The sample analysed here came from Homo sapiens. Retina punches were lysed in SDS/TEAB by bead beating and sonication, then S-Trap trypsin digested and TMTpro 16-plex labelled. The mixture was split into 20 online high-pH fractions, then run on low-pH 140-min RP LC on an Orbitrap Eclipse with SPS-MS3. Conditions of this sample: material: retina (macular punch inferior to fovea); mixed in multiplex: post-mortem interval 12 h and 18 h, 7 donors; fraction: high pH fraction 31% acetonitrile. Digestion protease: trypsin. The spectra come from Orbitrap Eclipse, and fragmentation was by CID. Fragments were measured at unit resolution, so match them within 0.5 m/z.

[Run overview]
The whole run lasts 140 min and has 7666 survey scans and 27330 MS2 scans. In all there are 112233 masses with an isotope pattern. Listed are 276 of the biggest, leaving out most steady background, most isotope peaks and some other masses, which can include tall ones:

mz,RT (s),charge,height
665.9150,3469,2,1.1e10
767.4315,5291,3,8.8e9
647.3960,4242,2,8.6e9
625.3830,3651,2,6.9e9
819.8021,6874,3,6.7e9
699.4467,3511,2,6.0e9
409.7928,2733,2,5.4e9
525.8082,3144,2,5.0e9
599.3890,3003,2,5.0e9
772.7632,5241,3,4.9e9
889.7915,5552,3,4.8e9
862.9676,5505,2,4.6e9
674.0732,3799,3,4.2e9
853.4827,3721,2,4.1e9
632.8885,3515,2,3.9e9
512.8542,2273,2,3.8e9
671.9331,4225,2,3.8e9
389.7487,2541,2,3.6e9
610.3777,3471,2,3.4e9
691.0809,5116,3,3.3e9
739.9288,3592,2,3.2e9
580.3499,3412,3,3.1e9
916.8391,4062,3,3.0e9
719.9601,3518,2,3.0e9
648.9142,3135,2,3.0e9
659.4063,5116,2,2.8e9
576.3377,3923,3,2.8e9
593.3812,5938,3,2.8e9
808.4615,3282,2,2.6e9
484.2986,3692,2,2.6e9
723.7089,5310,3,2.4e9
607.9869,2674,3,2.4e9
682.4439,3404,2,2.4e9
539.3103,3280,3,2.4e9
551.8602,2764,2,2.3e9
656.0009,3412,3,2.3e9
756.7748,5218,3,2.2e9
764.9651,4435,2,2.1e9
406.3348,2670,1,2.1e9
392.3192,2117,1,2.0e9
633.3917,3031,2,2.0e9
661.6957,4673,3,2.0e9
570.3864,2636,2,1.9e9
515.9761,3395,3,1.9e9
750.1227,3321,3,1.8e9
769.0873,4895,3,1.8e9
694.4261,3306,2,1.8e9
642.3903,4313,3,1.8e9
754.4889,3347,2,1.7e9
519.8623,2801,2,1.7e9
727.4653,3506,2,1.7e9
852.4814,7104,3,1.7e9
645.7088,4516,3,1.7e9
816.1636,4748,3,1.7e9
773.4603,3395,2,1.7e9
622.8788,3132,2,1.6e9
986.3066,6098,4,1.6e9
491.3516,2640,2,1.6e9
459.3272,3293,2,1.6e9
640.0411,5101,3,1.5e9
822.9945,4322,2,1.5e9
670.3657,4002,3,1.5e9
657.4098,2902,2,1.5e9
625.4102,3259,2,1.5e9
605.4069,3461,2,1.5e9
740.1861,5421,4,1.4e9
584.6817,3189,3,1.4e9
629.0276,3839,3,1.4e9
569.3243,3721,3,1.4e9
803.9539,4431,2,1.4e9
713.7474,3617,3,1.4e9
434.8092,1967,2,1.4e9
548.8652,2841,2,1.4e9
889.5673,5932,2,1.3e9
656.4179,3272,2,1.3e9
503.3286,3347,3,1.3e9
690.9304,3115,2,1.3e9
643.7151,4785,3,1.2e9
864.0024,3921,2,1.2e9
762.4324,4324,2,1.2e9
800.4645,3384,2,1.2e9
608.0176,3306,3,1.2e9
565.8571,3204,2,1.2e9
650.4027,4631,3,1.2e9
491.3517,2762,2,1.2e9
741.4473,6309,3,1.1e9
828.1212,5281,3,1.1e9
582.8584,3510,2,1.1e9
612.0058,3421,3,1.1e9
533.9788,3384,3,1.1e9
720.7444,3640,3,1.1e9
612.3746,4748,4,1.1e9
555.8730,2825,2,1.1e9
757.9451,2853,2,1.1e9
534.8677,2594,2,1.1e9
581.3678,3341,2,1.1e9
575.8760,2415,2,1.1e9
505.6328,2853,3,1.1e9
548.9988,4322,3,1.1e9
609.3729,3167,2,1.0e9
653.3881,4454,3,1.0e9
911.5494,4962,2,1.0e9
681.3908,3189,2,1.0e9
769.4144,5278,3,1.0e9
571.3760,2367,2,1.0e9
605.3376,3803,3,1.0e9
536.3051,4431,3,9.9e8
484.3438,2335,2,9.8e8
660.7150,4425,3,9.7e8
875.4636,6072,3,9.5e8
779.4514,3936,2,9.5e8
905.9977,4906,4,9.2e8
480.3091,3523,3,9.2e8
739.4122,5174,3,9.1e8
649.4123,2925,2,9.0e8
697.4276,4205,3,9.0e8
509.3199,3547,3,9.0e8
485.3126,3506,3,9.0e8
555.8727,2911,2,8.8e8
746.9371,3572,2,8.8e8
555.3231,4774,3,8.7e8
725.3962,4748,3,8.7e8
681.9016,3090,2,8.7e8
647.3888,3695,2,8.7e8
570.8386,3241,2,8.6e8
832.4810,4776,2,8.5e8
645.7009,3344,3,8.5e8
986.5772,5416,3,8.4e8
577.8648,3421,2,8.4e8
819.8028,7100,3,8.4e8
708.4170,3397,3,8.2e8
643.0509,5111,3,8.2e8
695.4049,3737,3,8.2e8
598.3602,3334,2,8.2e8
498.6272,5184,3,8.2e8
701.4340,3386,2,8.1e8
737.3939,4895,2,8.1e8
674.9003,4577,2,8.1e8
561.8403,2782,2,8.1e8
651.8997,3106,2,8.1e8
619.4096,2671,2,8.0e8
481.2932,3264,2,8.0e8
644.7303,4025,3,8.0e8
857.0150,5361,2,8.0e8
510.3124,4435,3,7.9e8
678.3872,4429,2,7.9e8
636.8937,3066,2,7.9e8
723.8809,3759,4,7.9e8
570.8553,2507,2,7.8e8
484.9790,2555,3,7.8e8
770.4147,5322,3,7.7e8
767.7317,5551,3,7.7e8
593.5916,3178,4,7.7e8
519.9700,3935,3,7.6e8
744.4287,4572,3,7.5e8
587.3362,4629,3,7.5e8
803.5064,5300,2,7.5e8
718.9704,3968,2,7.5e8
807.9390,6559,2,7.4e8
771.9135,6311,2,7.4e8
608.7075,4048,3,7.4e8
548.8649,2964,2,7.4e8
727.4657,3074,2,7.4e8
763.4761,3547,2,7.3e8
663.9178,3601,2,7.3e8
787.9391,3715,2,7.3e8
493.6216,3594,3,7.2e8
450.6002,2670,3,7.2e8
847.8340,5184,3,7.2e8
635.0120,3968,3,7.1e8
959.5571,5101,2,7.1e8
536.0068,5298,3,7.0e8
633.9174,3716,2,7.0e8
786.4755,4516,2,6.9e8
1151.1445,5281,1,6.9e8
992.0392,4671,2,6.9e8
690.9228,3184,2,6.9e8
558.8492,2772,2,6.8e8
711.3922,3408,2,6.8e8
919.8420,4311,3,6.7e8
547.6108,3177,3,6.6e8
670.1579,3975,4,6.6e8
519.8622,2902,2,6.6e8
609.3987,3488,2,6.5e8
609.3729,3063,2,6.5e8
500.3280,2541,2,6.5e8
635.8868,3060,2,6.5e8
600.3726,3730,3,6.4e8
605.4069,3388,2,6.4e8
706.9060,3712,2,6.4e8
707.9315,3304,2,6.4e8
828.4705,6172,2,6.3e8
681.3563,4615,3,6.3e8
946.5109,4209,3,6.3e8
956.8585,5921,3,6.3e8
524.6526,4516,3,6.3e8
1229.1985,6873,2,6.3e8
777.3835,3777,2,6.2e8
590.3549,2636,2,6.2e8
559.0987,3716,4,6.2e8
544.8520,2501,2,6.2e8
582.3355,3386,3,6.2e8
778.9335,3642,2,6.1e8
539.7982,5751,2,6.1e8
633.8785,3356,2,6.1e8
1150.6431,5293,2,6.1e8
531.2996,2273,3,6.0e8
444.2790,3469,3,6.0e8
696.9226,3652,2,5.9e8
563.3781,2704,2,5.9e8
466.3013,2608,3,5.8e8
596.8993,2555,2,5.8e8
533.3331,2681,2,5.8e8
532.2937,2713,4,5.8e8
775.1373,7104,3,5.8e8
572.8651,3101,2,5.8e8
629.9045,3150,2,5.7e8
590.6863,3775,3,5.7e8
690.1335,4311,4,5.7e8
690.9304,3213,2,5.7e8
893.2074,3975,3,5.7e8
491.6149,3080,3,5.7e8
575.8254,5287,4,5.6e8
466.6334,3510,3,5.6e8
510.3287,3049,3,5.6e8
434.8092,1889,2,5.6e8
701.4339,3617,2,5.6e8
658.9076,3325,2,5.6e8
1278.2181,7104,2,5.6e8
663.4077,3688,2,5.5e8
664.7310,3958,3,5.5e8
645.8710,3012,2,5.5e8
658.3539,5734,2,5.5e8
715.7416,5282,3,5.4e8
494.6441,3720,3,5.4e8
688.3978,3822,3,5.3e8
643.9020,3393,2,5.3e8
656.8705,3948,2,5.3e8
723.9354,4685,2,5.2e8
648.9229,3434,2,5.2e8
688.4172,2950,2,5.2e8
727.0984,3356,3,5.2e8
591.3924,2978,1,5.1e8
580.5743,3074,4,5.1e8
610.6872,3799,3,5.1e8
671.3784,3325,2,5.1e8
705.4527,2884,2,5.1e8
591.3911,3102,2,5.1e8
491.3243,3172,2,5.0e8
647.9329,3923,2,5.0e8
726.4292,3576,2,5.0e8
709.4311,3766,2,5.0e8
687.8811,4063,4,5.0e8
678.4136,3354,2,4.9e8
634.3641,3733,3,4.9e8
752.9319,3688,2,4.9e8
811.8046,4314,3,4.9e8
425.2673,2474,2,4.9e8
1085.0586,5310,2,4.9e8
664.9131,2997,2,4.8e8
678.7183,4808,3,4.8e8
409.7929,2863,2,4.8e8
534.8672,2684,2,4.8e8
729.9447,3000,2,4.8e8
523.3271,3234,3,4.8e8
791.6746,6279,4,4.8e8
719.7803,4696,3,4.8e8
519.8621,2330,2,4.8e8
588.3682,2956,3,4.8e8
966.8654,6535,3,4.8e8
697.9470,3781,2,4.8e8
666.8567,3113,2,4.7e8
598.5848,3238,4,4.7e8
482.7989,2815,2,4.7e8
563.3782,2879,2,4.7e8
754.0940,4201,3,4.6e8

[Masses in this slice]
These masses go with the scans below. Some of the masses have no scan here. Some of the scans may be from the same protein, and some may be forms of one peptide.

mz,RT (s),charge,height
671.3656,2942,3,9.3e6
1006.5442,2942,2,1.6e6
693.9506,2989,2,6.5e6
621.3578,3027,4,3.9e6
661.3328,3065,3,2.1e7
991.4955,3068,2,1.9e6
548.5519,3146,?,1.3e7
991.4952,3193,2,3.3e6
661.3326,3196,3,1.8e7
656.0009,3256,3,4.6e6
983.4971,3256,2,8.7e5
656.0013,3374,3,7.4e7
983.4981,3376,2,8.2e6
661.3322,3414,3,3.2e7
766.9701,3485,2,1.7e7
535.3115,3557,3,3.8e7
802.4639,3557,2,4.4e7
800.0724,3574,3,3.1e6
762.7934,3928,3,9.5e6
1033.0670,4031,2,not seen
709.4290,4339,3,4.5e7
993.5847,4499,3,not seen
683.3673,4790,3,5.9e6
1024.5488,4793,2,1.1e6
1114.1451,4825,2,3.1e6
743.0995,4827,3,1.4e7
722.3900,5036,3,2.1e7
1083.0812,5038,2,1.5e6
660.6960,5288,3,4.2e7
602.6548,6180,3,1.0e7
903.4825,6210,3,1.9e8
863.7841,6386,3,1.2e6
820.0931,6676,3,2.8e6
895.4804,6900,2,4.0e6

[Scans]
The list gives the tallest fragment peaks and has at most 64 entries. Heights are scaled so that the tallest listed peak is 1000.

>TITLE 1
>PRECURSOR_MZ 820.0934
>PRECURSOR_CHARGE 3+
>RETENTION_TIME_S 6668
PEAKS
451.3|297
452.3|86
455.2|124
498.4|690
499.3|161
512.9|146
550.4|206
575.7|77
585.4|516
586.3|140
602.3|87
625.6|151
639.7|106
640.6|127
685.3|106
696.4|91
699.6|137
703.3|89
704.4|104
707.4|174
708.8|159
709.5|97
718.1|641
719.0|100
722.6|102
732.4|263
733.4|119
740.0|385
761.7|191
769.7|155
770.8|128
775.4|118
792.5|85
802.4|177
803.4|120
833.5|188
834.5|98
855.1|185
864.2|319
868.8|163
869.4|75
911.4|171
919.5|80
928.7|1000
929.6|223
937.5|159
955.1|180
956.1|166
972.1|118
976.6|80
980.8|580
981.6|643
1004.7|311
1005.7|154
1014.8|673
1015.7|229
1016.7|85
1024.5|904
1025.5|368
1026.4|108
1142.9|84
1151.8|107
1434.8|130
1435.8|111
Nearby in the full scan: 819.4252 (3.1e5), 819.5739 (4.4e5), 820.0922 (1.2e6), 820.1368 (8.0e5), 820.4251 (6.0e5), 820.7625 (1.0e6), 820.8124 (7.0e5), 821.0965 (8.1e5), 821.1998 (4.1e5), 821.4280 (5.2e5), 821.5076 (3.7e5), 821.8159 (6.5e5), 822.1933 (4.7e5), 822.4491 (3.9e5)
Explained peaks:
| m/z | ion |
|---|---|
| 498.4 | y4 |
| 499.3 | y4 isotope |
| 585.4 | y5 |
| 586.3 | y5 isotope |
| 718.1 | y12 2+ |
| 732.4 | y6 |
| 733.4 | y6 isotope |
| 740.0 | b10 2+ |
| 833.5 | y7 |
| 834.5 | y7 isotope |
| 855.1 | b12-H2O 2+ |
| 864.2 | b12 2+ |
| 911.4 | b5 |
| 928.7 | b13-H2O 2+ |
| 937.5 | b13 2+ |
| 972.1 | b14-H2O 2+ |
| 980.8 | b14 2+ |
| 1024.5 | b6 |
| 1025.5 | b6 isotope |
| 1142.9 | b17 2+ |
| 1434.8 | y12 |
| 1435.8 | y12 isotope |
Sequence: [TMTpro]-M[Oxidation]GESWIPEDLFTFSPILR, probability 0.90
From: Heme A synthase COX15 (COX15, Q7KZN9)

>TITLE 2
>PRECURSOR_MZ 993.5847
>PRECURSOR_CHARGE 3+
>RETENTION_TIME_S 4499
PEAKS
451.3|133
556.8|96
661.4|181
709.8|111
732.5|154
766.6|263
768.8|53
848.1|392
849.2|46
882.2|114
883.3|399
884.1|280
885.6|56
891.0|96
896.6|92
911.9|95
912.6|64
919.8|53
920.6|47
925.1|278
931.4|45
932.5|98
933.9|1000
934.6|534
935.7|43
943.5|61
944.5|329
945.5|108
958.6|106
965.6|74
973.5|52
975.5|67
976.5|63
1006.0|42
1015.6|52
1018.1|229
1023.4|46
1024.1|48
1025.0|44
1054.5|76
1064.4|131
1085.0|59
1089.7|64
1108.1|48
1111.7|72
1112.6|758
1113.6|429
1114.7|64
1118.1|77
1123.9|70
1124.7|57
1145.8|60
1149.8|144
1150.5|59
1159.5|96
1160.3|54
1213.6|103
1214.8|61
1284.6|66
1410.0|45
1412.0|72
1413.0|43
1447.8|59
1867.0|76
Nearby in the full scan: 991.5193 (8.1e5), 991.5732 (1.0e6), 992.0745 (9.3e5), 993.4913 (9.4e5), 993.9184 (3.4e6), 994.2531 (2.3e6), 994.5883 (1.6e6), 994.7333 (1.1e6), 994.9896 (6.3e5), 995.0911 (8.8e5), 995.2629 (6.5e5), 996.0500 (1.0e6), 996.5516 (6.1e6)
Explained peaks:
| m/z | ion |
|---|---|
| 451.3 | y1 |
| 556.8 | y8 2+ |
| 661.4 | y3 |
| 709.8 | b7 2+ |
| 732.5 | y4 |
| 766.6 | b8 2+ |
| 848.1 | b9 2+ |
| 883.3 | b10 2+ |
| 885.6 | y14-H2O 2+ |
| 925.1 | b11-H2O 2+ |
| 933.9 | b11 2+ |
| 944.5 | y6 |
| 945.5 | y6 isotope |
| 965.6 | b3 |
| 973.5 | b12-H2O 2+ |
| 1015.6 | y7 |
| 1018.1 | b13 2+ |
| 1112.6 | y8 |
| 1113.6 | y8 isotope |
| 1159.5 | b16 2+ |
| 1213.6 | y9 |
| 1284.6 | y10 |
| 1447.8 | y11 |
| 1867.0 | b11 |
Sequence: [TMTpro]-DLK[TMTpro]PENLLYATPAPDAPLK[TMTpro], probability 0.99
From: Calcium/calmodulin-dependent protein kinase type IV (CAMK4, Q16566)

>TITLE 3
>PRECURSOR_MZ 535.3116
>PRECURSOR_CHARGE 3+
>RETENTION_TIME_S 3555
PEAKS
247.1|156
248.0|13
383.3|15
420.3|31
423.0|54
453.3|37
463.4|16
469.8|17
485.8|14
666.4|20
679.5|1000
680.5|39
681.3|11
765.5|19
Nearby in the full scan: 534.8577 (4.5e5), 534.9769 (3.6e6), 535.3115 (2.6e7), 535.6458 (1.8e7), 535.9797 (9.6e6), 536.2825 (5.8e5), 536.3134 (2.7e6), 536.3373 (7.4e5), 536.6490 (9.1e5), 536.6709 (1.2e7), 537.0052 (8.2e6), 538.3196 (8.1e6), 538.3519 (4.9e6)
Explained peaks:
| m/z | ion |
|---|---|
| 247.1 | y2 |
| 420.3 | y4 2+ |
| 666.4 | b3 |
| 679.5 | y3 or b6 2+ |
| 765.5 | b4 |
Sequence: [TMTpro]-YVVVC[Carbamidomethyl]K[TMTpro]PM, probability 0.99
From: Rhodopsin (RHO, P08100)

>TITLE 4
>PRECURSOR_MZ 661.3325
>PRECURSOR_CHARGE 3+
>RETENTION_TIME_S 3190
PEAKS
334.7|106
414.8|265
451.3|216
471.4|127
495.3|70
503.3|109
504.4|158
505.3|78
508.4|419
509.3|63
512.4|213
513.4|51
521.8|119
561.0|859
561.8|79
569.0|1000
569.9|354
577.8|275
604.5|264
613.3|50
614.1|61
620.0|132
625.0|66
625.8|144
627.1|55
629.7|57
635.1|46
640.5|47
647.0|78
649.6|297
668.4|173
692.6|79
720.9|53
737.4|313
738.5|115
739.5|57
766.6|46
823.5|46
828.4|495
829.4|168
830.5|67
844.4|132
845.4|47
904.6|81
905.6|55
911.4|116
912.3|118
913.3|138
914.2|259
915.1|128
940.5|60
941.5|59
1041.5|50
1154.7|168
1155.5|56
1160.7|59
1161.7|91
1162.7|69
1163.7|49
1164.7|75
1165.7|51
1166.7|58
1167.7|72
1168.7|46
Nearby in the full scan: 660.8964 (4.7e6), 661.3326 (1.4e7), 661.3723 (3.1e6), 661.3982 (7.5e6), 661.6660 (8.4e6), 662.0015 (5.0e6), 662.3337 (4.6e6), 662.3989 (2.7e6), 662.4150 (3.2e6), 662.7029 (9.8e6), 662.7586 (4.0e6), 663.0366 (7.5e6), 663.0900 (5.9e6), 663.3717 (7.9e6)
Explained peaks:
| m/z | ion |
|---|---|
| 334.7 | y3 2+ |
| 414.8 | y4 2+ |
| 451.3 | y1 |
| 471.4 | y5 2+ |
| 508.4 | y2 |
| 509.3 | y2 isotope |
| 512.4 | b6-H2O 2+ |
| 521.8 | y6 2+ |
| 569.0 | b7-H2O 2+ |
| 577.8 | b7 2+ |
| 620.0 | y8-H2O 2+ |
| 668.4 | y3 |
| 828.4 | y4 |
| 829.4 | y4 isotope |
| 940.5 | b5 |
| 1041.5 | b6 |
| 1154.7 | b7 |
| 1155.5 | b7 isotope |
Sequence: [TMTpro]-NC[Carbamidomethyl]M[Oxidation]LTTIC[Carbamidomethyl]C[Carbamidomethyl]GK[TMTpro], probability 0.99
From: Rhodopsin (RHO, P08100)

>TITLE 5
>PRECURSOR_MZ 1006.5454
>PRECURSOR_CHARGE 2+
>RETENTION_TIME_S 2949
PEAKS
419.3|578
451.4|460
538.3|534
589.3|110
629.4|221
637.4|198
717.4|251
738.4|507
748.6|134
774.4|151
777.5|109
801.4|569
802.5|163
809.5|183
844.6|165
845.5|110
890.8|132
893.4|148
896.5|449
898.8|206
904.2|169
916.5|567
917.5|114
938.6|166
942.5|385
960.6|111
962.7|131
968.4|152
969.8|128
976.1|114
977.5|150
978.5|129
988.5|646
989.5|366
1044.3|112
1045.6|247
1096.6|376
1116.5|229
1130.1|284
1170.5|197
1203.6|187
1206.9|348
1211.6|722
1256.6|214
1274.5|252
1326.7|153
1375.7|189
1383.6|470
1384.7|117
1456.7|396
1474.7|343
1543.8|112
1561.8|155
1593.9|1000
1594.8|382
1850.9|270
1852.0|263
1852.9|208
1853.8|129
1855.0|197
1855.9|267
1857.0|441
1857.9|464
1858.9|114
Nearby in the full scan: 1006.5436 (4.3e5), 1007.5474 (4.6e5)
Explained peaks:
| m/z | ion |
|---|---|
| 419.3 | b1 |
| 451.4 | y1 |
| 538.3 | y2 |
| 629.4 | b3 |
| 637.4 | y3 |
| 738.4 | y4 |
| 801.4 | b5 |
| 802.5 | b5 isotope |
| 809.5 | y5 |
| 896.5 | y6 |
| 916.5 | b6 |
| 917.5 | b6 isotope |
| 1045.6 | b7 |
| 1096.6 | y8 |
| 1116.5 | b8 |
| 1203.6 | b9 |
| 1211.6 | y9 |
| 1256.6 | b10-H2O |
| 1274.5 | b10 |
| 1326.7 | y10 |
| 1375.7 | b11 |
| 1383.6 | y11 |
| 1384.7 | y11 isotope |
| 1456.7 | b12-H2O |
| 1474.7 | b12 |
| 1543.8 | b13-H2O |
| 1561.8 | b13 |
| 1593.9 | y13 |
| 1594.8 | y13 isotope |
Sequence: [TMTpro]-NPLGDDEASATVSK[TMTpro], probability 0.99
From: Rhodopsin (RHO, P08100)

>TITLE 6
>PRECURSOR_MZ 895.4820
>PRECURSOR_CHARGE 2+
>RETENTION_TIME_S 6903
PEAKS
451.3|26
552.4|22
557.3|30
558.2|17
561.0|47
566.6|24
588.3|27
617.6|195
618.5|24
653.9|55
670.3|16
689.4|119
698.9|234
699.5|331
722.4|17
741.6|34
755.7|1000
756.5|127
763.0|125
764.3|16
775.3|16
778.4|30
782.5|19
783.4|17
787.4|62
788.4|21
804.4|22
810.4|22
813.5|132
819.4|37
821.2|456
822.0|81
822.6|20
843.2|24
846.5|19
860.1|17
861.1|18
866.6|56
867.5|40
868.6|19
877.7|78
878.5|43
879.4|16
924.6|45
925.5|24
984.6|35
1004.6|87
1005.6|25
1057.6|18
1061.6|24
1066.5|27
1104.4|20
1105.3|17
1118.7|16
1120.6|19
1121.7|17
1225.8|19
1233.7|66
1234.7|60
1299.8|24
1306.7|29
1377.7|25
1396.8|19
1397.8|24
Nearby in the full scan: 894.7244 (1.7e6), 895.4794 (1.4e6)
Explained peaks:
| m/z | ion |
|---|---|
| 557.3 | y4 |
| 810.4 | b5 |
| 866.6 | y7 |
| 867.5 | y7 isotope |
| 924.6 | b6 |
| 925.5 | b6 isotope |
| 1004.6 | b7-NH3 |
| 1005.6 | b7-NH3 isotope |
| 1233.7 | b9 |
| 1234.7 | b9 isotope |
Sequence: [TMTpro]-SAAIYNPVIYIMM, probability 0.85
From: Rhodopsin (RHO, P08100)

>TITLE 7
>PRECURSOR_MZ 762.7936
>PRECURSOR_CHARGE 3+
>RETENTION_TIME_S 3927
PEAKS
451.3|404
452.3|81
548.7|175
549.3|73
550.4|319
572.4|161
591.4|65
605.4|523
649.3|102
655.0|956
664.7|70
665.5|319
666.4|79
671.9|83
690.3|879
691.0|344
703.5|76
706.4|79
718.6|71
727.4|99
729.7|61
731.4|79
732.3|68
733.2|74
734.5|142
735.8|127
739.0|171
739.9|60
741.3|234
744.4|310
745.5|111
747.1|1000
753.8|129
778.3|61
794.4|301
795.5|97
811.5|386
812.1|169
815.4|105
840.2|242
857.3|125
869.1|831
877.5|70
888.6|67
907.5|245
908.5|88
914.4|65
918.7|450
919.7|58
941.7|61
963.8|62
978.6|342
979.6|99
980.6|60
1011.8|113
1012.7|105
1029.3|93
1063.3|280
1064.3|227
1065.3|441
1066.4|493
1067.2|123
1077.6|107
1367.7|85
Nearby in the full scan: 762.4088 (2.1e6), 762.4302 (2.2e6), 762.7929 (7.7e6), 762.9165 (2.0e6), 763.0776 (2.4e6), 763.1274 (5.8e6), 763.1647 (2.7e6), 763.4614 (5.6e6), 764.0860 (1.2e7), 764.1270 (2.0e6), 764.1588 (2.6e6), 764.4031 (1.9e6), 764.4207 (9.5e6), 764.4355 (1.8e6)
Explained peaks:
| m/z | ion |
|---|---|
| 451.3 | y1 |
| 452.3 | y1 isotope |
| 550.4 | y2 |
| 605.4 | b5 2+ |
| 655.0 | b6 2+ |
| 665.5 | y3 |
| 666.4 | y3 isotope |
| 690.3 | b7 2+ |
| 747.1 | b8 2+ |
| 794.4 | y4 |
| 795.5 | y4 isotope |
| 811.5 | b9 2+ |
| 869.1 | b10 2+ |
| 907.5 | y5 |
| 908.5 | y5 isotope |
| 918.7 | b11 2+ |
| 978.6 | y6 |
| 979.6 | y6 isotope |
| 1077.6 | y7 |
Sequence: [TMTpro]-K[TMTpro]QC[Carbamidomethyl]ALVALEDVK[TMTpro], probability 0.99
From: 6-phosphofructo-2-kinase/fructose-2,6-bisphosphatase 2 (PFKFB2, O60825)

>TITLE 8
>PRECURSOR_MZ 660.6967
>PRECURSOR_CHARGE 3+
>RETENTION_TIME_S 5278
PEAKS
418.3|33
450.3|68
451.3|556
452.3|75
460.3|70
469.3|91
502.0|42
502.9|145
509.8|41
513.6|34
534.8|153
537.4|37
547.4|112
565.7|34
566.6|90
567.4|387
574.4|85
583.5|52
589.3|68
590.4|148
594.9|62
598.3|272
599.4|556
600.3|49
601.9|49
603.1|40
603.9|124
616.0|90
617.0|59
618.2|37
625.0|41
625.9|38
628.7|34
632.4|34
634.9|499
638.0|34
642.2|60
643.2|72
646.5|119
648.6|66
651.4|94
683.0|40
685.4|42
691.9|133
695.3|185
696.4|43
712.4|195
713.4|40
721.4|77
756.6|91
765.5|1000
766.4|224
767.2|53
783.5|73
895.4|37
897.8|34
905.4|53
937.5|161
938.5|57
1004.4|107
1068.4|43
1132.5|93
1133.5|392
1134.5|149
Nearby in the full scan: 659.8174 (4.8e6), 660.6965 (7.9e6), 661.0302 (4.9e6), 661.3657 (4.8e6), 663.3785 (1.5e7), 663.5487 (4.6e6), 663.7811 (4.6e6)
Explained peaks:
| m/z | ion |
|---|---|
| 418.3 | b1 |
| 451.3 | y1 |
| 452.3 | y1 isotope |
| 469.3 | b6 2+ |
| 534.8 | b7 2+ |
| 574.4 | b3 |
| 590.4 | b8-H2O 2+ |
| 598.3 | y2 |
| 599.4 | b8 2+ |
| 634.9 | b9 2+ |
| 691.9 | b10 2+ |
| 712.4 | y3 |
| 713.4 | y3 isotope |
| 721.4 | b4 |
| 756.6 | b11-H2O 2+ |
| 765.5 | b11 2+ |
| 783.5 | y4 |
| 895.4 | y5-NH3 |
| 937.5 | b6 |
| 938.5 | b6 isotope |
| 1068.4 | b7 |
Sequence: [TMTpro]-LGVFSEMEANFK[TMTpro], probability 0.99
From: Acidic fibroblast growth factor intracellular-binding protein (FIBP, O43427)

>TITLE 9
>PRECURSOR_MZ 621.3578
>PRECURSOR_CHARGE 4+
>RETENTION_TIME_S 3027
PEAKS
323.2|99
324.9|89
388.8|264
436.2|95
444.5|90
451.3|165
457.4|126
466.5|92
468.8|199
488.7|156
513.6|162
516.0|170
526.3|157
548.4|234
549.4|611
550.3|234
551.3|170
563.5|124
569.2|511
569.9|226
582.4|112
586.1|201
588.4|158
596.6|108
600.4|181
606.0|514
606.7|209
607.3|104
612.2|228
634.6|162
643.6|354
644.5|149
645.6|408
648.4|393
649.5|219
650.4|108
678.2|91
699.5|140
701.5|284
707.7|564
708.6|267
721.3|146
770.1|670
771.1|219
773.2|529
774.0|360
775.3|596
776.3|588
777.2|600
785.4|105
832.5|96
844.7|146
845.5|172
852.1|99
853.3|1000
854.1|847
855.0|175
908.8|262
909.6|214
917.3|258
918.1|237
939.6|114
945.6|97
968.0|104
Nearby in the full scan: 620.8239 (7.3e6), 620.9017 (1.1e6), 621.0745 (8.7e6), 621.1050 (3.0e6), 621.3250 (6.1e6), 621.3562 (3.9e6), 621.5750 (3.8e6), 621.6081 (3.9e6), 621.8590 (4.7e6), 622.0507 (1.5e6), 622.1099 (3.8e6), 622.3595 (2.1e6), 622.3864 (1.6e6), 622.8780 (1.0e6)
Explained peaks: no ion series assigned
Sequence: no reliable match

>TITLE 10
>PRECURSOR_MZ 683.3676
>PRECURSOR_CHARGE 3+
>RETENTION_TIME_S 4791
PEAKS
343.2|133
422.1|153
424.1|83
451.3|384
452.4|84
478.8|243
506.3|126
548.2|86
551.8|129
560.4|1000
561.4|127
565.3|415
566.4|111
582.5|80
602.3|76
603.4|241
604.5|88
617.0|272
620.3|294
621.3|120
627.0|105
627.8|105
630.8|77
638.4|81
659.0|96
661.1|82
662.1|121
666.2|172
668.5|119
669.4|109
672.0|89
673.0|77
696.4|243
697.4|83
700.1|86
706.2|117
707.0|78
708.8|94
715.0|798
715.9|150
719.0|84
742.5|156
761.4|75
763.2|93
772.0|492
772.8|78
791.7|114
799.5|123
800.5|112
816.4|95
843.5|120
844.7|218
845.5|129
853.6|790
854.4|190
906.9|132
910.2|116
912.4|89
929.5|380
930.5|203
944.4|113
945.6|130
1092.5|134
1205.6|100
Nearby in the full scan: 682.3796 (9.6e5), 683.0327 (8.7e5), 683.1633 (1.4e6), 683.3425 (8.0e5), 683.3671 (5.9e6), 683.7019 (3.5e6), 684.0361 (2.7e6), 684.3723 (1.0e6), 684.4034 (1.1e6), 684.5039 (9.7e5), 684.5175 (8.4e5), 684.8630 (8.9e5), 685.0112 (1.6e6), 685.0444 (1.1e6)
Explained peaks:
| m/z | ion |
|---|---|
| 343.2 | b4 |
| 451.3 | y1 |
| 452.4 | y1 isotope |
| 478.8 | y5 2+ |
| 506.3 | b5 |
| 560.4 | y6 2+ |
| 565.3 | y2 |
| 566.4 | y2 isotope |
| 602.3 | b6-H2O |
| 603.4 | b11 2+ |
| 617.0 | y7 2+ |
| 620.3 | b6 |
| 621.3 | b6 isotope |
| 696.4 | y3 |
| 697.4 | y3 isotope |
| 715.0 | y9 2+ |
| 742.5 | b13 2+ |
| 772.0 | y10 2+ |
| 799.5 | b14 2+ |
| 816.4 | b8 |
| 843.5 | y4 |
| 853.6 | y11 2+ |
| 910.2 | y12 2+ |
| 929.5 | b9 |
| 930.5 | b9 isotope |
| 945.6 | y13 2+ |
| 1092.5 | b10 |
| 1205.6 | b11 |
Sequence: SAAIYNPVIYIM[Oxidation]MNK[TMTpro], probability 0.95
From: Rhodopsin (RHO, P08100)

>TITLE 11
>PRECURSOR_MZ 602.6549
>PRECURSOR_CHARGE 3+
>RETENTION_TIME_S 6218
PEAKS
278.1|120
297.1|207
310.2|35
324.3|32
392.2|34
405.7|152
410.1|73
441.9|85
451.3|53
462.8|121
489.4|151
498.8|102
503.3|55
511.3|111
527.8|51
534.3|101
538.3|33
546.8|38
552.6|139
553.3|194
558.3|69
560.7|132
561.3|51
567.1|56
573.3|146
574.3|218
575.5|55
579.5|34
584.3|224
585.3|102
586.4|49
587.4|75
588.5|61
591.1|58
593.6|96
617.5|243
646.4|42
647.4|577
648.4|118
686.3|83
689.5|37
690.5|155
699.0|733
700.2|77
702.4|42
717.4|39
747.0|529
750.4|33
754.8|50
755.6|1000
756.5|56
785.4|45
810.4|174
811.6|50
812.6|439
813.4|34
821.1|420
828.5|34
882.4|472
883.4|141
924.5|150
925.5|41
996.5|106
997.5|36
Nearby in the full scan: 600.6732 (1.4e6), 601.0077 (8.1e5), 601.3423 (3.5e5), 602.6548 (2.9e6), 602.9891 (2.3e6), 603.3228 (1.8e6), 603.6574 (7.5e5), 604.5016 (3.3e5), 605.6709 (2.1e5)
Compared with scan 6, this peptide measures about 15.99 Da heavier. Shared peaks include scan 6's b5 and b6. Shifted by that mass: that scan's y4 to 573.3, y7 to 882.4.
Explained peaks:
| m/z | ion |
|---|---|
| 297.1 | y2 |
| 392.2 | b1 |
| 410.1 | y3 |
| 462.8 | b6 2+ |
| 511.3 | b7 2+ |
| 534.3 | b3 |
| 560.7 | b8 2+ |
| 573.3 | y4 |
| 617.5 | b9 2+ |
| 647.4 | b4 |
| 648.4 | b4 isotope |
| 686.3 | y5 |
| 699.0 | b10 2+ |
| 755.6 | b11 2+ |
| 785.4 | y6 |
| 810.4 | b5 |
| 811.6 | b5 isotope |
| 821.1 | b12 2+ |
| 882.4 | y7 |
| 883.4 | y7 isotope |
| 924.5 | b6 |
| 925.5 | b6 isotope |
| 996.5 | y8 |
| 997.5 | y8 isotope |
Sequence: [TMTpro]-SAAIYNPVIYIMM[Oxidation], probability 0.70; else [TMTpro]-SAAIYNPVIYIM[Oxidation]M, probability 0.25
From: Rhodopsin (RHO, P08100)

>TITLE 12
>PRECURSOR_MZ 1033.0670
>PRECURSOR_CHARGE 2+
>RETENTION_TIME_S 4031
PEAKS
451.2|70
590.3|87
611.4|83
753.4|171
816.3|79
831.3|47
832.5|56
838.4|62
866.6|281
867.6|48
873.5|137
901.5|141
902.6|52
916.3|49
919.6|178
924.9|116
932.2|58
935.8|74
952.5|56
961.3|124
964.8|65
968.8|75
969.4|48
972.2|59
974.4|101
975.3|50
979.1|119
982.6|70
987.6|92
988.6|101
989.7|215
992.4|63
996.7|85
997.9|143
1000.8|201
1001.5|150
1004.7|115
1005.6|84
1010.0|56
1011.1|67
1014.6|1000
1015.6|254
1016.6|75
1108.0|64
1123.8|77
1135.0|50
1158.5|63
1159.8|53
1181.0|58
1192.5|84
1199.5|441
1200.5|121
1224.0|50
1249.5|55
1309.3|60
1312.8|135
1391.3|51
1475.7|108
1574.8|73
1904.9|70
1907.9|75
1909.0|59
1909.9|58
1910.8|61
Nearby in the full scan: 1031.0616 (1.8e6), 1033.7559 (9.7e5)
Explained peaks:
| m/z | ion |
|---|---|
| 451.2 | y1 |
| 590.3 | b3 |
| 611.4 | y2 |
| 753.4 | b4 |
| 838.4 | a5 |
| 866.6 | b5 |
| 867.6 | b5 isotope |
| 873.5 | y4 |
| 988.6 | y5 |
| 1192.5 | b8 |
| 1199.5 | y7 |
| 1200.5 | y7 isotope |
| 1312.8 | y8 |
| 1475.7 | y9 |
| 1574.8 | y10 |
Sequence: [TMTpro]-SVVYLPNDYVC[Carbamidomethyl]K[TMTpro], probability 0.99
From: Cyclic nucleotide-gated channel beta-1 (CNGB1, Q14028)

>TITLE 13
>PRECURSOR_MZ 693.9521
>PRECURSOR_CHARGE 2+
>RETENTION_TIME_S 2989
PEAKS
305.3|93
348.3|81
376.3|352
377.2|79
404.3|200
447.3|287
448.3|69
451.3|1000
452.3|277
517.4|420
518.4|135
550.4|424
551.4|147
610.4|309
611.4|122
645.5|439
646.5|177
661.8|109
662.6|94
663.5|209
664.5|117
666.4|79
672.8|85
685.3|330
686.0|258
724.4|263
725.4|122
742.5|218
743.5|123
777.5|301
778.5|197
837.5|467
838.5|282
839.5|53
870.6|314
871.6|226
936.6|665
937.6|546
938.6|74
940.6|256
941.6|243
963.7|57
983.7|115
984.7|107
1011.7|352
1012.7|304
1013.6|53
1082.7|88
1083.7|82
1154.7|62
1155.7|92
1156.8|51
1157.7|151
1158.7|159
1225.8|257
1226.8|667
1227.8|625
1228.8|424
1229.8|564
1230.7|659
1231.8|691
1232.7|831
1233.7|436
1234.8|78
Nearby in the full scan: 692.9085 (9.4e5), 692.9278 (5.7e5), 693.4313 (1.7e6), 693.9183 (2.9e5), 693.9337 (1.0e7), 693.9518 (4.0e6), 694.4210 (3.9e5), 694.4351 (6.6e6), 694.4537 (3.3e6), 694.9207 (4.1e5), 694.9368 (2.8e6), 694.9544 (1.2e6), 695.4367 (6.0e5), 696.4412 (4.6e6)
Explained peaks:
| m/z | ion |
|---|---|
| 376.3 | a1 |
| 404.3 | b1 |
| 451.3 | y1 |
| 452.3 | y1 isotope |
| 517.4 | b2 |
| 518.4 | b2 isotope |
| 645.5 | y3 |
| 646.5 | y3 isotope |
| 685.3 | prec-H2O 2+ |
| 724.4 | b4-H2O |
| 742.5 | b4 |
| 743.5 | b4 isotope |
| 839.5 | b5 |
| 870.6 | y5 |
| 871.6 | y5 isotope |
| 936.6 | b6 |
| 983.7 | y6 |
Sequence: [TMTpro]-VLPQPPK[TMTpro], probability 0.90
From: Cyclic nucleotide-gated channel beta-1 (CNGB1, Q14028)

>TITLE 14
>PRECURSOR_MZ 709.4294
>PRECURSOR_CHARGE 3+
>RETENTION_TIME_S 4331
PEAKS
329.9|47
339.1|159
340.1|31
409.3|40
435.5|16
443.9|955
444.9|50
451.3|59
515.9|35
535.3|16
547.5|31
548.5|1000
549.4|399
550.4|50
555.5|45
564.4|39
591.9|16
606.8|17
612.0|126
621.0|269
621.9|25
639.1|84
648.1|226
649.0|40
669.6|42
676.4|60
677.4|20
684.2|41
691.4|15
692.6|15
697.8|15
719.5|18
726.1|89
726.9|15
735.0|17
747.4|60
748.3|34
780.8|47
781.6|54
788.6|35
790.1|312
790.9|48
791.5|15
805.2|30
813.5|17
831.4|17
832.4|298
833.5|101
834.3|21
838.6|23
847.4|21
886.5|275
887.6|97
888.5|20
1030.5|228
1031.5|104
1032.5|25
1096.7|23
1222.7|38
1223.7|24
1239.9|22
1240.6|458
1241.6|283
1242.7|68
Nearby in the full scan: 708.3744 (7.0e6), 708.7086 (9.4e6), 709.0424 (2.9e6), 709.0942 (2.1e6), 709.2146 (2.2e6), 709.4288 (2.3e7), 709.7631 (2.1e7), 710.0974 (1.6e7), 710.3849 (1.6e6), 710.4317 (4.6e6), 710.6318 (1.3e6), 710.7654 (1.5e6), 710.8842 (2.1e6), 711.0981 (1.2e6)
Explained peaks:
| m/z | ion |
|---|---|
| 339.1 | y3 2+ |
| 443.9 | y5 2+ |
| 451.3 | y1 |
| 515.9 | b7 2+ |
| 535.3 | b2 |
| 548.5 | y2 or y7 2+ |
| 555.5 | b8-H2O 2+ |
| 564.4 | b8 2+ |
| 612.0 | b9-H2O 2+ |
| 621.0 | b9 2+ |
| 639.1 | y9-H2O 2+ |
| 648.1 | y9 2+ |
| 669.6 | b10 2+ |
| 676.4 | y3 |
| 677.4 | y3 isotope |
| 726.1 | b11 2+ |
| 790.1 | b12 2+ |
| 832.4 | b5 |
| 833.5 | b5 isotope |
| 886.5 | y5 |
| 887.6 | y5 isotope |
| 1030.5 | b7 |
| 1031.5 | b7 isotope |
| 1096.7 | y7 |
| 1222.7 | b9-H2O |
| 1223.7 | b9-H2O isotope |
| 1240.6 | b9 |
| 1241.6 | b9 isotope |
Sequence: [TMTpro]-ETPSLPTPIPLQPK[TMTpro], probability 0.99
From: Cyclic nucleotide-gated channel beta-1 (CNGB1, Q14028)

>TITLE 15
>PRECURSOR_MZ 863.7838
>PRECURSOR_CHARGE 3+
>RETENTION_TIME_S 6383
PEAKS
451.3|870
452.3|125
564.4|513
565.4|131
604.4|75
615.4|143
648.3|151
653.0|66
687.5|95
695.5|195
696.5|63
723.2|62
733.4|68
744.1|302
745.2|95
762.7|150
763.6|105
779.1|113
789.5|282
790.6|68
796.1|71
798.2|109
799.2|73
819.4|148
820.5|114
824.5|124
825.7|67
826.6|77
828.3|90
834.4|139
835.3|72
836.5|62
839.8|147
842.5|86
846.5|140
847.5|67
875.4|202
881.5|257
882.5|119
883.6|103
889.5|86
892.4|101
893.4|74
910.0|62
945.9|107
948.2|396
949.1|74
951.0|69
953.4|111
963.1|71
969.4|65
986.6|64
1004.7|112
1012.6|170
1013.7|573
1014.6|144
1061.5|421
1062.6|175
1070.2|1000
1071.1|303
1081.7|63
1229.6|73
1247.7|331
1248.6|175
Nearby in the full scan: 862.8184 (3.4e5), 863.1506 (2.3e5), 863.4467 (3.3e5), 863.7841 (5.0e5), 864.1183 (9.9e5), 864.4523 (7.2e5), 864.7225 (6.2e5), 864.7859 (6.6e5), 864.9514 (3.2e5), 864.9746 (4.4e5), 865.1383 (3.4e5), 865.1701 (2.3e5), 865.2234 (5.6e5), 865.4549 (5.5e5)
Explained peaks:
| m/z | ion |
|---|---|
| 451.3 | y1 |
| 452.3 | y1 isotope |
| 564.4 | y2 |
| 565.4 | y2 isotope |
| 615.4 | b8-H2O 2+ |
| 653.0 | b9 2+ |
| 695.5 | y3 |
| 696.5 | y3 isotope |
| 789.5 | b11 2+ |
| 824.5 | y4 |
| 825.7 | y4 isotope |
| 875.4 | b5 |
| 881.5 | y5 |
| 882.5 | y5 isotope |
| 948.2 | b14 2+ |
| 963.1 | y14-H2O 2+ |
| 1004.7 | b15-H2O 2+ |
| 1012.6 | y6 |
| 1013.7 | b15 2+ |
| 1061.5 | b6 |
| 1062.6 | b6 isotope |
| 1070.2 | b16 2+ |
| 1229.6 | b8-H2O |
| 1247.7 | b8 |
| 1248.6 | b8 isotope |
Sequence: [TMTpro]-ENVDIWSVGC[Carbamidomethyl]IMGEMIK[TMTpro], probability 0.99
From: Isoform 3 of Mitogen-activated protein kinase 8 (MAPK8, P45983-3)

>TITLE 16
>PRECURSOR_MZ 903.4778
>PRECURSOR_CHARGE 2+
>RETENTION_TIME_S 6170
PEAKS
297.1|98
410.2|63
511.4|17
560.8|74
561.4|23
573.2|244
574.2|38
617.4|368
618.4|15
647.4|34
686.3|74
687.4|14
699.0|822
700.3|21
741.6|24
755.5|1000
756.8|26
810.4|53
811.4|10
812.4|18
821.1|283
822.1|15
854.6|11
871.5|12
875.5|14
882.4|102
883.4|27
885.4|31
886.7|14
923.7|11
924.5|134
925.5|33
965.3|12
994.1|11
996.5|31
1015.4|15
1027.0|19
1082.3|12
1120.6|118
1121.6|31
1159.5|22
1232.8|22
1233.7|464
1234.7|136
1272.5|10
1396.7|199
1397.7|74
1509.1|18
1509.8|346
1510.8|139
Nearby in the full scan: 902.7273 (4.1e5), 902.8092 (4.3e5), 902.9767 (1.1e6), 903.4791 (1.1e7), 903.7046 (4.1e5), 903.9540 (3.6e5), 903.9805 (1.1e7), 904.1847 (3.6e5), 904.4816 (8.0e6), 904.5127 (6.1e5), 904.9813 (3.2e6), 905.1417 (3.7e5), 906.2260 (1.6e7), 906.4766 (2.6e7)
Compared with scan 6, the neutral mass is about 15.99 Da heavier. Recurring here: scan 6's b5, b6 and b9. Shifted by that mass: that scan's y4 to 573.2, y7 to 882.4.
Explained peaks:
| m/z | ion |
|---|---|
| 297.1 | y2 |
| 410.2 | y3 |
| 573.2 | y4 |
| 574.2 | y4 isotope |
| 647.4 | b4 |
| 686.3 | y5 |
| 687.4 | y5 isotope |
| 810.4 | b5 |
| 811.4 | b5 isotope |
| 882.4 | y7 |
| 883.4 | y7 isotope |
| 924.5 | b6 |
| 925.5 | b6 isotope |
| 996.5 | y8 |
| 1120.6 | b8 |
| 1121.6 | b8 isotope |
| 1159.5 | y9 |
| 1233.7 | b9 |
| 1234.7 | b9 isotope |
| 1396.7 | b10 |
| 1509.8 | b11 |
| 1510.8 | b11 isotope |
Sequence: [TMTpro]-SAAIYNPVIYIMM[Oxidation], probability 0.85; else [TMTpro]-SAAIYNPVIYIM[Oxidation]M, probability 0.10
From: Rhodopsin (RHO, P08100)

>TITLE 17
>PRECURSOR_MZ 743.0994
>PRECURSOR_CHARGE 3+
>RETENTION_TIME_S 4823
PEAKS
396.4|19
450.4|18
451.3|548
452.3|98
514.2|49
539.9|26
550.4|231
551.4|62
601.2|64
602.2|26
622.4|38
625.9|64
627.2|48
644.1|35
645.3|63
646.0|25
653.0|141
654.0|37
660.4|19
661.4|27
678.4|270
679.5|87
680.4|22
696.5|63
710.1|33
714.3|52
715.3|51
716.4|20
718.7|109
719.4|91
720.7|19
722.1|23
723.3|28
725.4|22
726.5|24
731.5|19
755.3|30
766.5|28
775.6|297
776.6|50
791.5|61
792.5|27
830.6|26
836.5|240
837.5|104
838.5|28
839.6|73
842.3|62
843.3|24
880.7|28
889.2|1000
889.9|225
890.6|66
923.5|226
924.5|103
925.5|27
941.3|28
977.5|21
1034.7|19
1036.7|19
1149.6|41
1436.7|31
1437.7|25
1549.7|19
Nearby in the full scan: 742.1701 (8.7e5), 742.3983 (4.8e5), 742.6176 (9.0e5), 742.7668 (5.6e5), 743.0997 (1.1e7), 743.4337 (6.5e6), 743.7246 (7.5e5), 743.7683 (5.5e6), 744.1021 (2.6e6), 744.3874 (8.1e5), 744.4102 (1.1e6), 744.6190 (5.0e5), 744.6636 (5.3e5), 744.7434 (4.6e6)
Explained peaks:
| m/z | ion |
|---|---|
| 451.3 | y1 |
| 452.3 | y1 isotope |
| 539.9 | y7 2+ |
| 550.4 | y2 |
| 551.4 | y2 isotope |
| 622.4 | b3 |
| 625.9 | b9 2+ |
| 653.0 | y9 2+ |
| 660.4 | y3-H2O |
| 661.4 | y3-NH3 |
| 678.4 | y3 |
| 679.5 | y3 isotope |
| 696.5 | y10 2+ |
| 718.7 | b11 2+ |
| 723.3 | b4 |
| 766.5 | b12-H2O 2+ |
| 775.6 | b12 2+ |
| 791.5 | y4 |
| 792.5 | y4 isotope |
| 830.6 | b13-H2O 2+ |
| 836.5 | b5 |
| 837.5 | b5 isotope |
| 839.6 | b13 2+ |
| 889.2 | b14 2+ |
| 923.5 | b6 |
| 924.5 | b6 isotope |
| 977.5 | y6 |
| 1149.6 | b8 |
| 1436.7 | b11 |
| 1437.7 | b11 isotope |
Sequence: [TMTpro]-GLFTISPETGEIQVK[TMTpro], probability 0.99
From: Protocadherin-1 (PCDH1, Q08174)

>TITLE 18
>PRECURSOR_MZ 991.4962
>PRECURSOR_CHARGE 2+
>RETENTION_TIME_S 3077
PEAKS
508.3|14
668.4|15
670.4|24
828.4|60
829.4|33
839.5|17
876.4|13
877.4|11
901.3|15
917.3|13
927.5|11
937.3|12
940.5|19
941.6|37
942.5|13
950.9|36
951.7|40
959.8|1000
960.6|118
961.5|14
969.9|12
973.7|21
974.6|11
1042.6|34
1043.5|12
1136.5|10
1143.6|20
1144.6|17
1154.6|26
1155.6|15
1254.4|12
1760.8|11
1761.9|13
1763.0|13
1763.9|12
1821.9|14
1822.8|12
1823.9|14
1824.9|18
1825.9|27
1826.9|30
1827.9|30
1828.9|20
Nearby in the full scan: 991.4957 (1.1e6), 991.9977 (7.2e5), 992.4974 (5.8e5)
The same neutral mass as scan 4, at another charge, but 2 min earlier. Shared peaks include scan 4's b7, y2, y3 and y4.
Explained peaks:
| m/z | ion |
|---|---|
| 508.3 | y2 |
| 668.4 | y3 |
| 828.4 | y4 |
| 829.4 | y4 isotope |
| 941.6 | y5 |
| 942.5 | y5 isotope |
| 1042.6 | y6 |
| 1043.5 | y6 isotope |
| 1154.6 | b7 |
| 1155.6 | b7 isotope |
Sequence: [TMTpro]-NC[Carbamidomethyl]M[Oxidation]LTTIC[Carbamidomethyl]C[Carbamidomethyl]GK[TMTpro], probability 0.90
From: Rhodopsin (RHO, P08100)

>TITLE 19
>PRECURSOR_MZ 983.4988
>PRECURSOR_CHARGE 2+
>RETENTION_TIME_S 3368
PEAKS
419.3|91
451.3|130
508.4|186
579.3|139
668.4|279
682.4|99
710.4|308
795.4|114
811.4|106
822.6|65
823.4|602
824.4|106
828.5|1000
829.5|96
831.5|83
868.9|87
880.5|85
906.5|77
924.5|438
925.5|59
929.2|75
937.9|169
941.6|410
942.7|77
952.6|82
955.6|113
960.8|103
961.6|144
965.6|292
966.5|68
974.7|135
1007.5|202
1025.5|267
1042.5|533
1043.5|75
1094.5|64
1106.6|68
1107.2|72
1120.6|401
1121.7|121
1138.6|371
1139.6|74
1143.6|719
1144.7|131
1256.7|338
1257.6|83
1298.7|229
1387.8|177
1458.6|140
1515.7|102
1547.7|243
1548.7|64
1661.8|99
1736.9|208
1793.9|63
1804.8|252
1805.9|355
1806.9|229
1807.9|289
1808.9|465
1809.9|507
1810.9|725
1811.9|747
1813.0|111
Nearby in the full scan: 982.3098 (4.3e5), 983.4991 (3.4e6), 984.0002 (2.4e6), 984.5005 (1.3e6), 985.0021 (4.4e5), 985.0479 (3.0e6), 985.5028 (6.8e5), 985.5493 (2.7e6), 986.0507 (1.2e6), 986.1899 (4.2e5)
Against scan 4, this peptide measures about 15.99 Da lighter. Recurring here: scan 4's y1, y2, y3 and y4. Shifted by that mass: scan 4's b5 to 924.5, b6 to 1025.5, b7 to 1138.6.
Explained peaks:
| m/z | ion |
|---|---|
| 419.3 | b1 |
| 451.3 | y1 |
| 508.4 | y2 |
| 579.3 | b2 |
| 668.4 | y3 |
| 682.4 | a3 |
| 710.4 | b3 |
| 795.4 | a4 |
| 811.4 | y4-NH3 |
| 823.4 | b4 |
| 824.4 | b4 isotope |
| 828.5 | y4 |
| 829.5 | y4 isotope |
| 906.5 | b5-H2O |
| 924.5 | b5 |
| 925.5 | b5 isotope |
| 941.6 | y5 |
| 942.7 | y5 isotope |
| 974.7 | prec-H2O 2+ |
| 1007.5 | b6-H2O |
| 1025.5 | b6 |
| 1042.5 | y6 |
| 1043.5 | y6 isotope |
| 1120.6 | b7-H2O |
| 1121.7 | b7-H2O isotope |
| 1138.6 | b7 |
| 1139.6 | b7 isotope |
| 1143.6 | y7 |
| 1144.7 | y7 isotope |
| 1256.7 | y8 |
| 1257.6 | y8 isotope |
| 1298.7 | b8 |
| 1387.8 | y9 |
| 1458.6 | b9 |
| 1515.7 | b10 |
| 1547.7 | y10 |
| 1548.7 | y10 isotope |
Sequence: [TMTpro]-NC[Carbamidomethyl]MLTTIC[Carbamidomethyl]C[Carbamidomethyl]GK[TMTpro], probability 0.99
From: Rhodopsin (RHO, P08100)

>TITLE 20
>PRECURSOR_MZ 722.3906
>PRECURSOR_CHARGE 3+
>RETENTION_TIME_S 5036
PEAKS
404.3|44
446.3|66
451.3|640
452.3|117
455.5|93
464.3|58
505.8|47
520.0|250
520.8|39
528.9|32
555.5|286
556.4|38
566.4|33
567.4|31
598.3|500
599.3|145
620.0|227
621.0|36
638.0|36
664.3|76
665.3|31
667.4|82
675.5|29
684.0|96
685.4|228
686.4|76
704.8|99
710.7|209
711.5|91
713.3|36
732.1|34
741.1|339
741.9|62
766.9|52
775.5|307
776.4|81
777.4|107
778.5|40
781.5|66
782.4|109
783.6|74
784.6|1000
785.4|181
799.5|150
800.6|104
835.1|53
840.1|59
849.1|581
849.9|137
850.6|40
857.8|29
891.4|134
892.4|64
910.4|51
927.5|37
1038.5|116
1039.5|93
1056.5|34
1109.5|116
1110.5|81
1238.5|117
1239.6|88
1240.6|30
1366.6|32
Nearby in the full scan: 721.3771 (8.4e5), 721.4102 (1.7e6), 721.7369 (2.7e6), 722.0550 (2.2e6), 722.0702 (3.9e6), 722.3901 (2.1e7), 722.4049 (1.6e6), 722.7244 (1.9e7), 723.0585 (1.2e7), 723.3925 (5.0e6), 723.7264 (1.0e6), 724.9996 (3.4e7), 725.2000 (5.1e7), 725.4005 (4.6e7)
Explained peaks:
| m/z | ion |
|---|---|
| 451.3 | y1 |
| 452.3 | y1 isotope |
| 464.3 | y5 2+ |
| 520.0 | b6 2+ or y6-H2O 2+ |
| 528.9 | y6 2+ |
| 555.5 | b7 2+ or y7-H2O 2+ |
| 598.3 | y2 |
| 599.3 | y2 isotope |
| 620.0 | b8 2+ |
| 638.0 | y8 2+ |
| 664.3 | b3 |
| 665.3 | b3 isotope |
| 667.4 | y3-H2O |
| 684.0 | b9 2+ |
| 685.4 | y3 |
| 686.4 | y3 isotope |
| 741.1 | b10 2+ |
| 775.5 | b11-H2O 2+ |
| 777.4 | b4 |
| 778.5 | b4 isotope |
| 781.5 | y4-H2O |
| 782.4 | y4-NH3 |
| 784.6 | b11 2+ |
| 799.5 | y4 |
| 849.1 | b12-H2O 2+ |
| 857.8 | b12 2+ |
| 891.4 | b5 |
| 892.4 | b5 isotope |
| 910.4 | y5-NH3 |
| 927.5 | y5 |
| 1038.5 | b6 |
| 1039.5 | b6 isotope |
| 1056.5 | y6 |
| 1109.5 | b7 |
| 1110.5 | b7 isotope |
| 1238.5 | b8 |
| 1239.6 | b8 isotope |
| 1366.6 | b9 |
Sequence: [TMTpro]-DMILNFAEQNSFK[TMTpro], probability 0.99
From: 6-phosphofructo-2-kinase/fructose-2,6-bisphosphatase 2 (PFKFB2, O60825)

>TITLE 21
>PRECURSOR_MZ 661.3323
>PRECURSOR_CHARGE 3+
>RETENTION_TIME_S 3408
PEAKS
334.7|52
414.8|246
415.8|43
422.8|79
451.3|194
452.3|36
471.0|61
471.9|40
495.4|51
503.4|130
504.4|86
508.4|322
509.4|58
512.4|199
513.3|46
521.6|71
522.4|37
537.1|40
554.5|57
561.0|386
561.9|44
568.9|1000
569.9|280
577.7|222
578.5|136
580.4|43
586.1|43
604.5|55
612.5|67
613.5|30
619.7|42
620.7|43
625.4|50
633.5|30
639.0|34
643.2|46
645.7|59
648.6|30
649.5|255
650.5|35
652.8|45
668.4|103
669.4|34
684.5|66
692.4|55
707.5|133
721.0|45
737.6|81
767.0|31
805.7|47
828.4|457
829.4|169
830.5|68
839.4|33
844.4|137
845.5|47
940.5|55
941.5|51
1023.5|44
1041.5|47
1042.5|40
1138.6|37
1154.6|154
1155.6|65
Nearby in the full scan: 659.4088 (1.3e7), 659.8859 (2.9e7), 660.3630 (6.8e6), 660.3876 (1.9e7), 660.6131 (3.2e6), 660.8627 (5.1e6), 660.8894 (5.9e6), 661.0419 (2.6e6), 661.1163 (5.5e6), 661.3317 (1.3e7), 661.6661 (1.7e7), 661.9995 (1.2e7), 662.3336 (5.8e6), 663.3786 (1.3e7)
The same precursor as scan 4, but 4 min later. Shared peaks include that scan's b7, b7 2+, y1, y2, y3, y3 2+, y4 and y4 2+.
Explained peaks:
| m/z | ion |
|---|---|
| 334.7 | y3 2+ |
| 414.8 | y4 2+ |
| 451.3 | y1 |
| 452.3 | y1 isotope |
| 508.4 | y2 |
| 509.4 | y2 isotope |
| 512.4 | b6-H2O 2+ |
| 568.9 | b7-H2O 2+ |
| 577.7 | b7 2+ |
| 668.4 | y3 |
| 669.4 | y3 isotope |
| 737.6 | b9 2+ |
| 828.4 | y4 |
| 829.4 | y4 isotope |
| 839.4 | b4 |
| 940.5 | b5 |
| 1041.5 | b6 |
| 1154.6 | b7 |
| 1155.6 | b7 isotope |
Sequence: [TMTpro]-NC[Carbamidomethyl]M[Oxidation]LTTIC[Carbamidomethyl]C[Carbamidomethyl]GK[TMTpro], probability 0.99
From: Rhodopsin (RHO, P08100)

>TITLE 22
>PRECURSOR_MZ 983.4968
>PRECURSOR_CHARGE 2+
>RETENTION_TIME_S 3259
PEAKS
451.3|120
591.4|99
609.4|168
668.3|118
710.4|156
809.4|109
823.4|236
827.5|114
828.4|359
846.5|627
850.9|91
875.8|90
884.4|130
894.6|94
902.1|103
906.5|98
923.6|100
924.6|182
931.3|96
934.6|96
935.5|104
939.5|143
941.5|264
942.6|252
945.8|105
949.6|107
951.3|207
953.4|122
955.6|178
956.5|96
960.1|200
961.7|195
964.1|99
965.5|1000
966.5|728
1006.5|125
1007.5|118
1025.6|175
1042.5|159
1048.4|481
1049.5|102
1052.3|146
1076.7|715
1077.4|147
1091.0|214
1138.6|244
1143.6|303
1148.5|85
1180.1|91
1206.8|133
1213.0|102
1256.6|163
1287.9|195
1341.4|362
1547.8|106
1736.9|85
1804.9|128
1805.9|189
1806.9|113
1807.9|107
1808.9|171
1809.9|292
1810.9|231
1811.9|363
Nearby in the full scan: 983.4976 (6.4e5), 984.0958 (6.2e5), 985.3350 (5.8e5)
The same precursor as scan 19, but 2 min earlier. Recurring here: scan 19's y1, y3, y4, y5, y6, y7, y8 and y10.
Explained peaks:
| m/z | ion |
|---|---|
| 451.3 | y1 |
| 668.3 | y3 |
| 710.4 | b3 |
| 823.4 | b4 |
| 828.4 | y4 |
| 906.5 | b5-H2O |
| 941.5 | y5 |
| 1025.6 | b6 |
| 1042.5 | y6 |
| 1138.6 | b7 |
| 1143.6 | y7 |
| 1256.6 | y8 |
| 1547.8 | y10 |
Sequence: [TMTpro]-NC[Carbamidomethyl]MLTTIC[Carbamidomethyl]C[Carbamidomethyl]GK[TMTpro], probability 0.99
From: Rhodopsin (RHO, P08100)

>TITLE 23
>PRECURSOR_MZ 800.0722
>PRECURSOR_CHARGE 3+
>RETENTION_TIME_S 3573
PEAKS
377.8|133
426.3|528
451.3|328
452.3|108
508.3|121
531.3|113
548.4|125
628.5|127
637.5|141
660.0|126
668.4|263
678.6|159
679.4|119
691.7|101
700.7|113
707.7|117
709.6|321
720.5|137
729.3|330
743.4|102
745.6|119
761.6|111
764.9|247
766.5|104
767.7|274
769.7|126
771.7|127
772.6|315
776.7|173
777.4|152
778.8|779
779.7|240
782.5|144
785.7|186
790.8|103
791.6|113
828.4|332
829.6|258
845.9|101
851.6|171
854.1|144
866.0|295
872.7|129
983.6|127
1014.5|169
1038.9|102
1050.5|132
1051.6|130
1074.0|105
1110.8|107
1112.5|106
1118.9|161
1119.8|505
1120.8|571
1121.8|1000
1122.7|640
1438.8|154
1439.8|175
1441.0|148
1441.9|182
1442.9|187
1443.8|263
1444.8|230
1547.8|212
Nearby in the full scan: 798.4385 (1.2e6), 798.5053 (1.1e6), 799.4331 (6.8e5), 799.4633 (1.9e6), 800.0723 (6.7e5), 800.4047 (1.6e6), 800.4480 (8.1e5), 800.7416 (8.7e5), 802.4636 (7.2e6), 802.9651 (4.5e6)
Relative to scan 19, this peptide measures about 432.21 Da heavier. Shared peaks include that scan's y1, y2, y3, y4 and y10. Moved by the same mass: that scan's b1 to 851.6 (b4 here).
Explained peaks:
| m/z | ion |
|---|---|
| 426.3 | b4 2+ |
| 451.3 | y1 |
| 452.3 | y1 isotope |
| 508.3 | y2 |
| 628.5 | b7 2+ |
| 668.4 | y3 |
| 720.5 | b9-H2O 2+ |
| 729.3 | b9 2+ |
| 828.4 | y4 |
| 851.6 | b4 |
| 866.0 | b11 2+ |
| 983.6 | y13 2+ or a5 |
| 1547.8 | y10 |
Sequence: [TMTpro]-QFRN[Deamidated]C[Carbamidomethyl]MLTTIC[Carbamidomethyl]C[Carbamidomethyl]GK[TMTpro], probability 0.90
From: Rhodopsin (RHO, P08100)

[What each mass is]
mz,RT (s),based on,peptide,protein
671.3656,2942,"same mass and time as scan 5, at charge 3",[TMTpro]-NPLGDDEASATVSK[TMTpro],RHO
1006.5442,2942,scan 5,[TMTpro]-NPLGDDEASATVSK[TMTpro],RHO
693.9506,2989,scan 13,[TMTpro]-VLPQPPK[TMTpro],CNGB1
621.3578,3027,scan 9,unknown,-
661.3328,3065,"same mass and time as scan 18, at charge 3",[TMTpro]-NC[Carbamidomethyl]M[Oxidation]LTTIC[Carbamidomethyl]C[Carbamidomethyl]GK[TMTpro],RHO
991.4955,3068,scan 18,[TMTpro]-NC[Carbamidomethyl]M[Oxidation]LTTIC[Carbamidomethyl]C[Carbamidomethyl]GK[TMTpro],RHO
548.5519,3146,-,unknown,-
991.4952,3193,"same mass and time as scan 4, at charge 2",[TMTpro]-NC[Carbamidomethyl]M[Oxidation]LTTIC[Carbamidomethyl]C[Carbamidomethyl]GK[TMTpro],RHO
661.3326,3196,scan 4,[TMTpro]-NC[Carbamidomethyl]M[Oxidation]LTTIC[Carbamidomethyl]C[Carbamidomethyl]GK[TMTpro],RHO
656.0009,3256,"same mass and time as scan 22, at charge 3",[TMTpro]-NC[Carbamidomethyl]MLTTIC[Carbamidomethyl]C[Carbamidomethyl]GK[TMTpro],RHO
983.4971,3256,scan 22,[TMTpro]-NC[Carbamidomethyl]MLTTIC[Carbamidomethyl]C[Carbamidomethyl]GK[TMTpro],RHO
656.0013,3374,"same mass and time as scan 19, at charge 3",[TMTpro]-NC[Carbamidomethyl]MLTTIC[Carbamidomethyl]C[Carbamidomethyl]GK[TMTpro],RHO
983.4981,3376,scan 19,[TMTpro]-NC[Carbamidomethyl]MLTTIC[Carbamidomethyl]C[Carbamidomethyl]GK[TMTpro],RHO
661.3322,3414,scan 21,[TMTpro]-NC[Carbamidomethyl]M[Oxidation]LTTIC[Carbamidomethyl]C[Carbamidomethyl]GK[TMTpro],RHO
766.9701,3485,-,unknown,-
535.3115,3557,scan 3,[TMTpro]-YVVVC[Carbamidomethyl]K[TMTpro]PM,RHO
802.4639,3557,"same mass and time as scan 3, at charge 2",[TMTpro]-YVVVC[Carbamidomethyl]K[TMTpro]PM,RHO
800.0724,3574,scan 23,[TMTpro]-QFRN[Deamidated]C[Carbamidomethyl]MLTTIC[Carbamidomethyl]C[Carbamidomethyl]GK[TMTpro],RHO
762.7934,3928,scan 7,[TMTpro]-K[TMTpro]QC[Carbamidomethyl]ALVALEDVK[TMTpro],PFKFB2
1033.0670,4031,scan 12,[TMTpro]-SVVYLPNDYVC[Carbamidomethyl]K[TMTpro],CNGB1
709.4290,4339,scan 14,[TMTpro]-ETPSLPTPIPLQPK[TMTpro],CNGB1
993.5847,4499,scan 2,[TMTpro]-DLK[TMTpro]PENLLYATPAPDAPLK[TMTpro],CAMK4
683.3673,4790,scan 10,SAAIYNPVIYIM[Oxidation]MNK[TMTpro],RHO
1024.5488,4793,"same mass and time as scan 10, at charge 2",SAAIYNPVIYIM[Oxidation]MNK[TMTpro],RHO
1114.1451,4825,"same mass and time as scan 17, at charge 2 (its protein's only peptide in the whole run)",[TMTpro]-GLFTISPETGEIQVK[TMTpro],PCDH1 (rests on one peptide)
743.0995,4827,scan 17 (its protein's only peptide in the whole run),[TMTpro]-GLFTISPETGEIQVK[TMTpro],PCDH1 (rests on one peptide)
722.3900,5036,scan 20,[TMTpro]-DMILNFAEQNSFK[TMTpro],PFKFB2
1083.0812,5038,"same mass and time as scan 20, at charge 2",[TMTpro]-DMILNFAEQNSFK[TMTpro],PFKFB2
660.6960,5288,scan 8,[TMTpro]-LGVFSEMEANFK[TMTpro],FIBP
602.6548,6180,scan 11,[TMTpro]-SAAIYNPVIYIMM[Oxidation] (site uncertain),RHO
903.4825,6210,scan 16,[TMTpro]-SAAIYNPVIYIMM[Oxidation] (site uncertain),RHO
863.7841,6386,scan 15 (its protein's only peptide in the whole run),[TMTpro]-ENVDIWSVGC[Carbamidomethyl]IMGEMIK[TMTpro],MAPK8 (rests on one peptide)
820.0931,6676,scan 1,[TMTpro]-M[Oxidation]GESWIPEDLFTFSPILR,COX15
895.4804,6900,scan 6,[TMTpro]-SAAIYNPVIYIMM,RHO

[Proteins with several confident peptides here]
- Scans 3, 4, 5, 6, 10, 11, 16, 18, 19, 21, 22 and 23: 6 peptides of Rhodopsin (RHO, P08100). These scans cover residues 136-143 and 297-339 of its 348 residues.
- Scans 7 and 20: 2 peptides of 6-phosphofructo-2-kinase/fructose-2,6-bisphosphatase 2 (PFKFB2, O60825). These scans cover residues 103-114 and 138-150 of its 505 residues.
- Scans 12, 13 and 14: 3 peptides of Cyclic nucleotide-gated channel beta-1 (CNGB1, Q14028). These scans cover residues 169-175, 211-224 and 980-991 of its 1251 residues.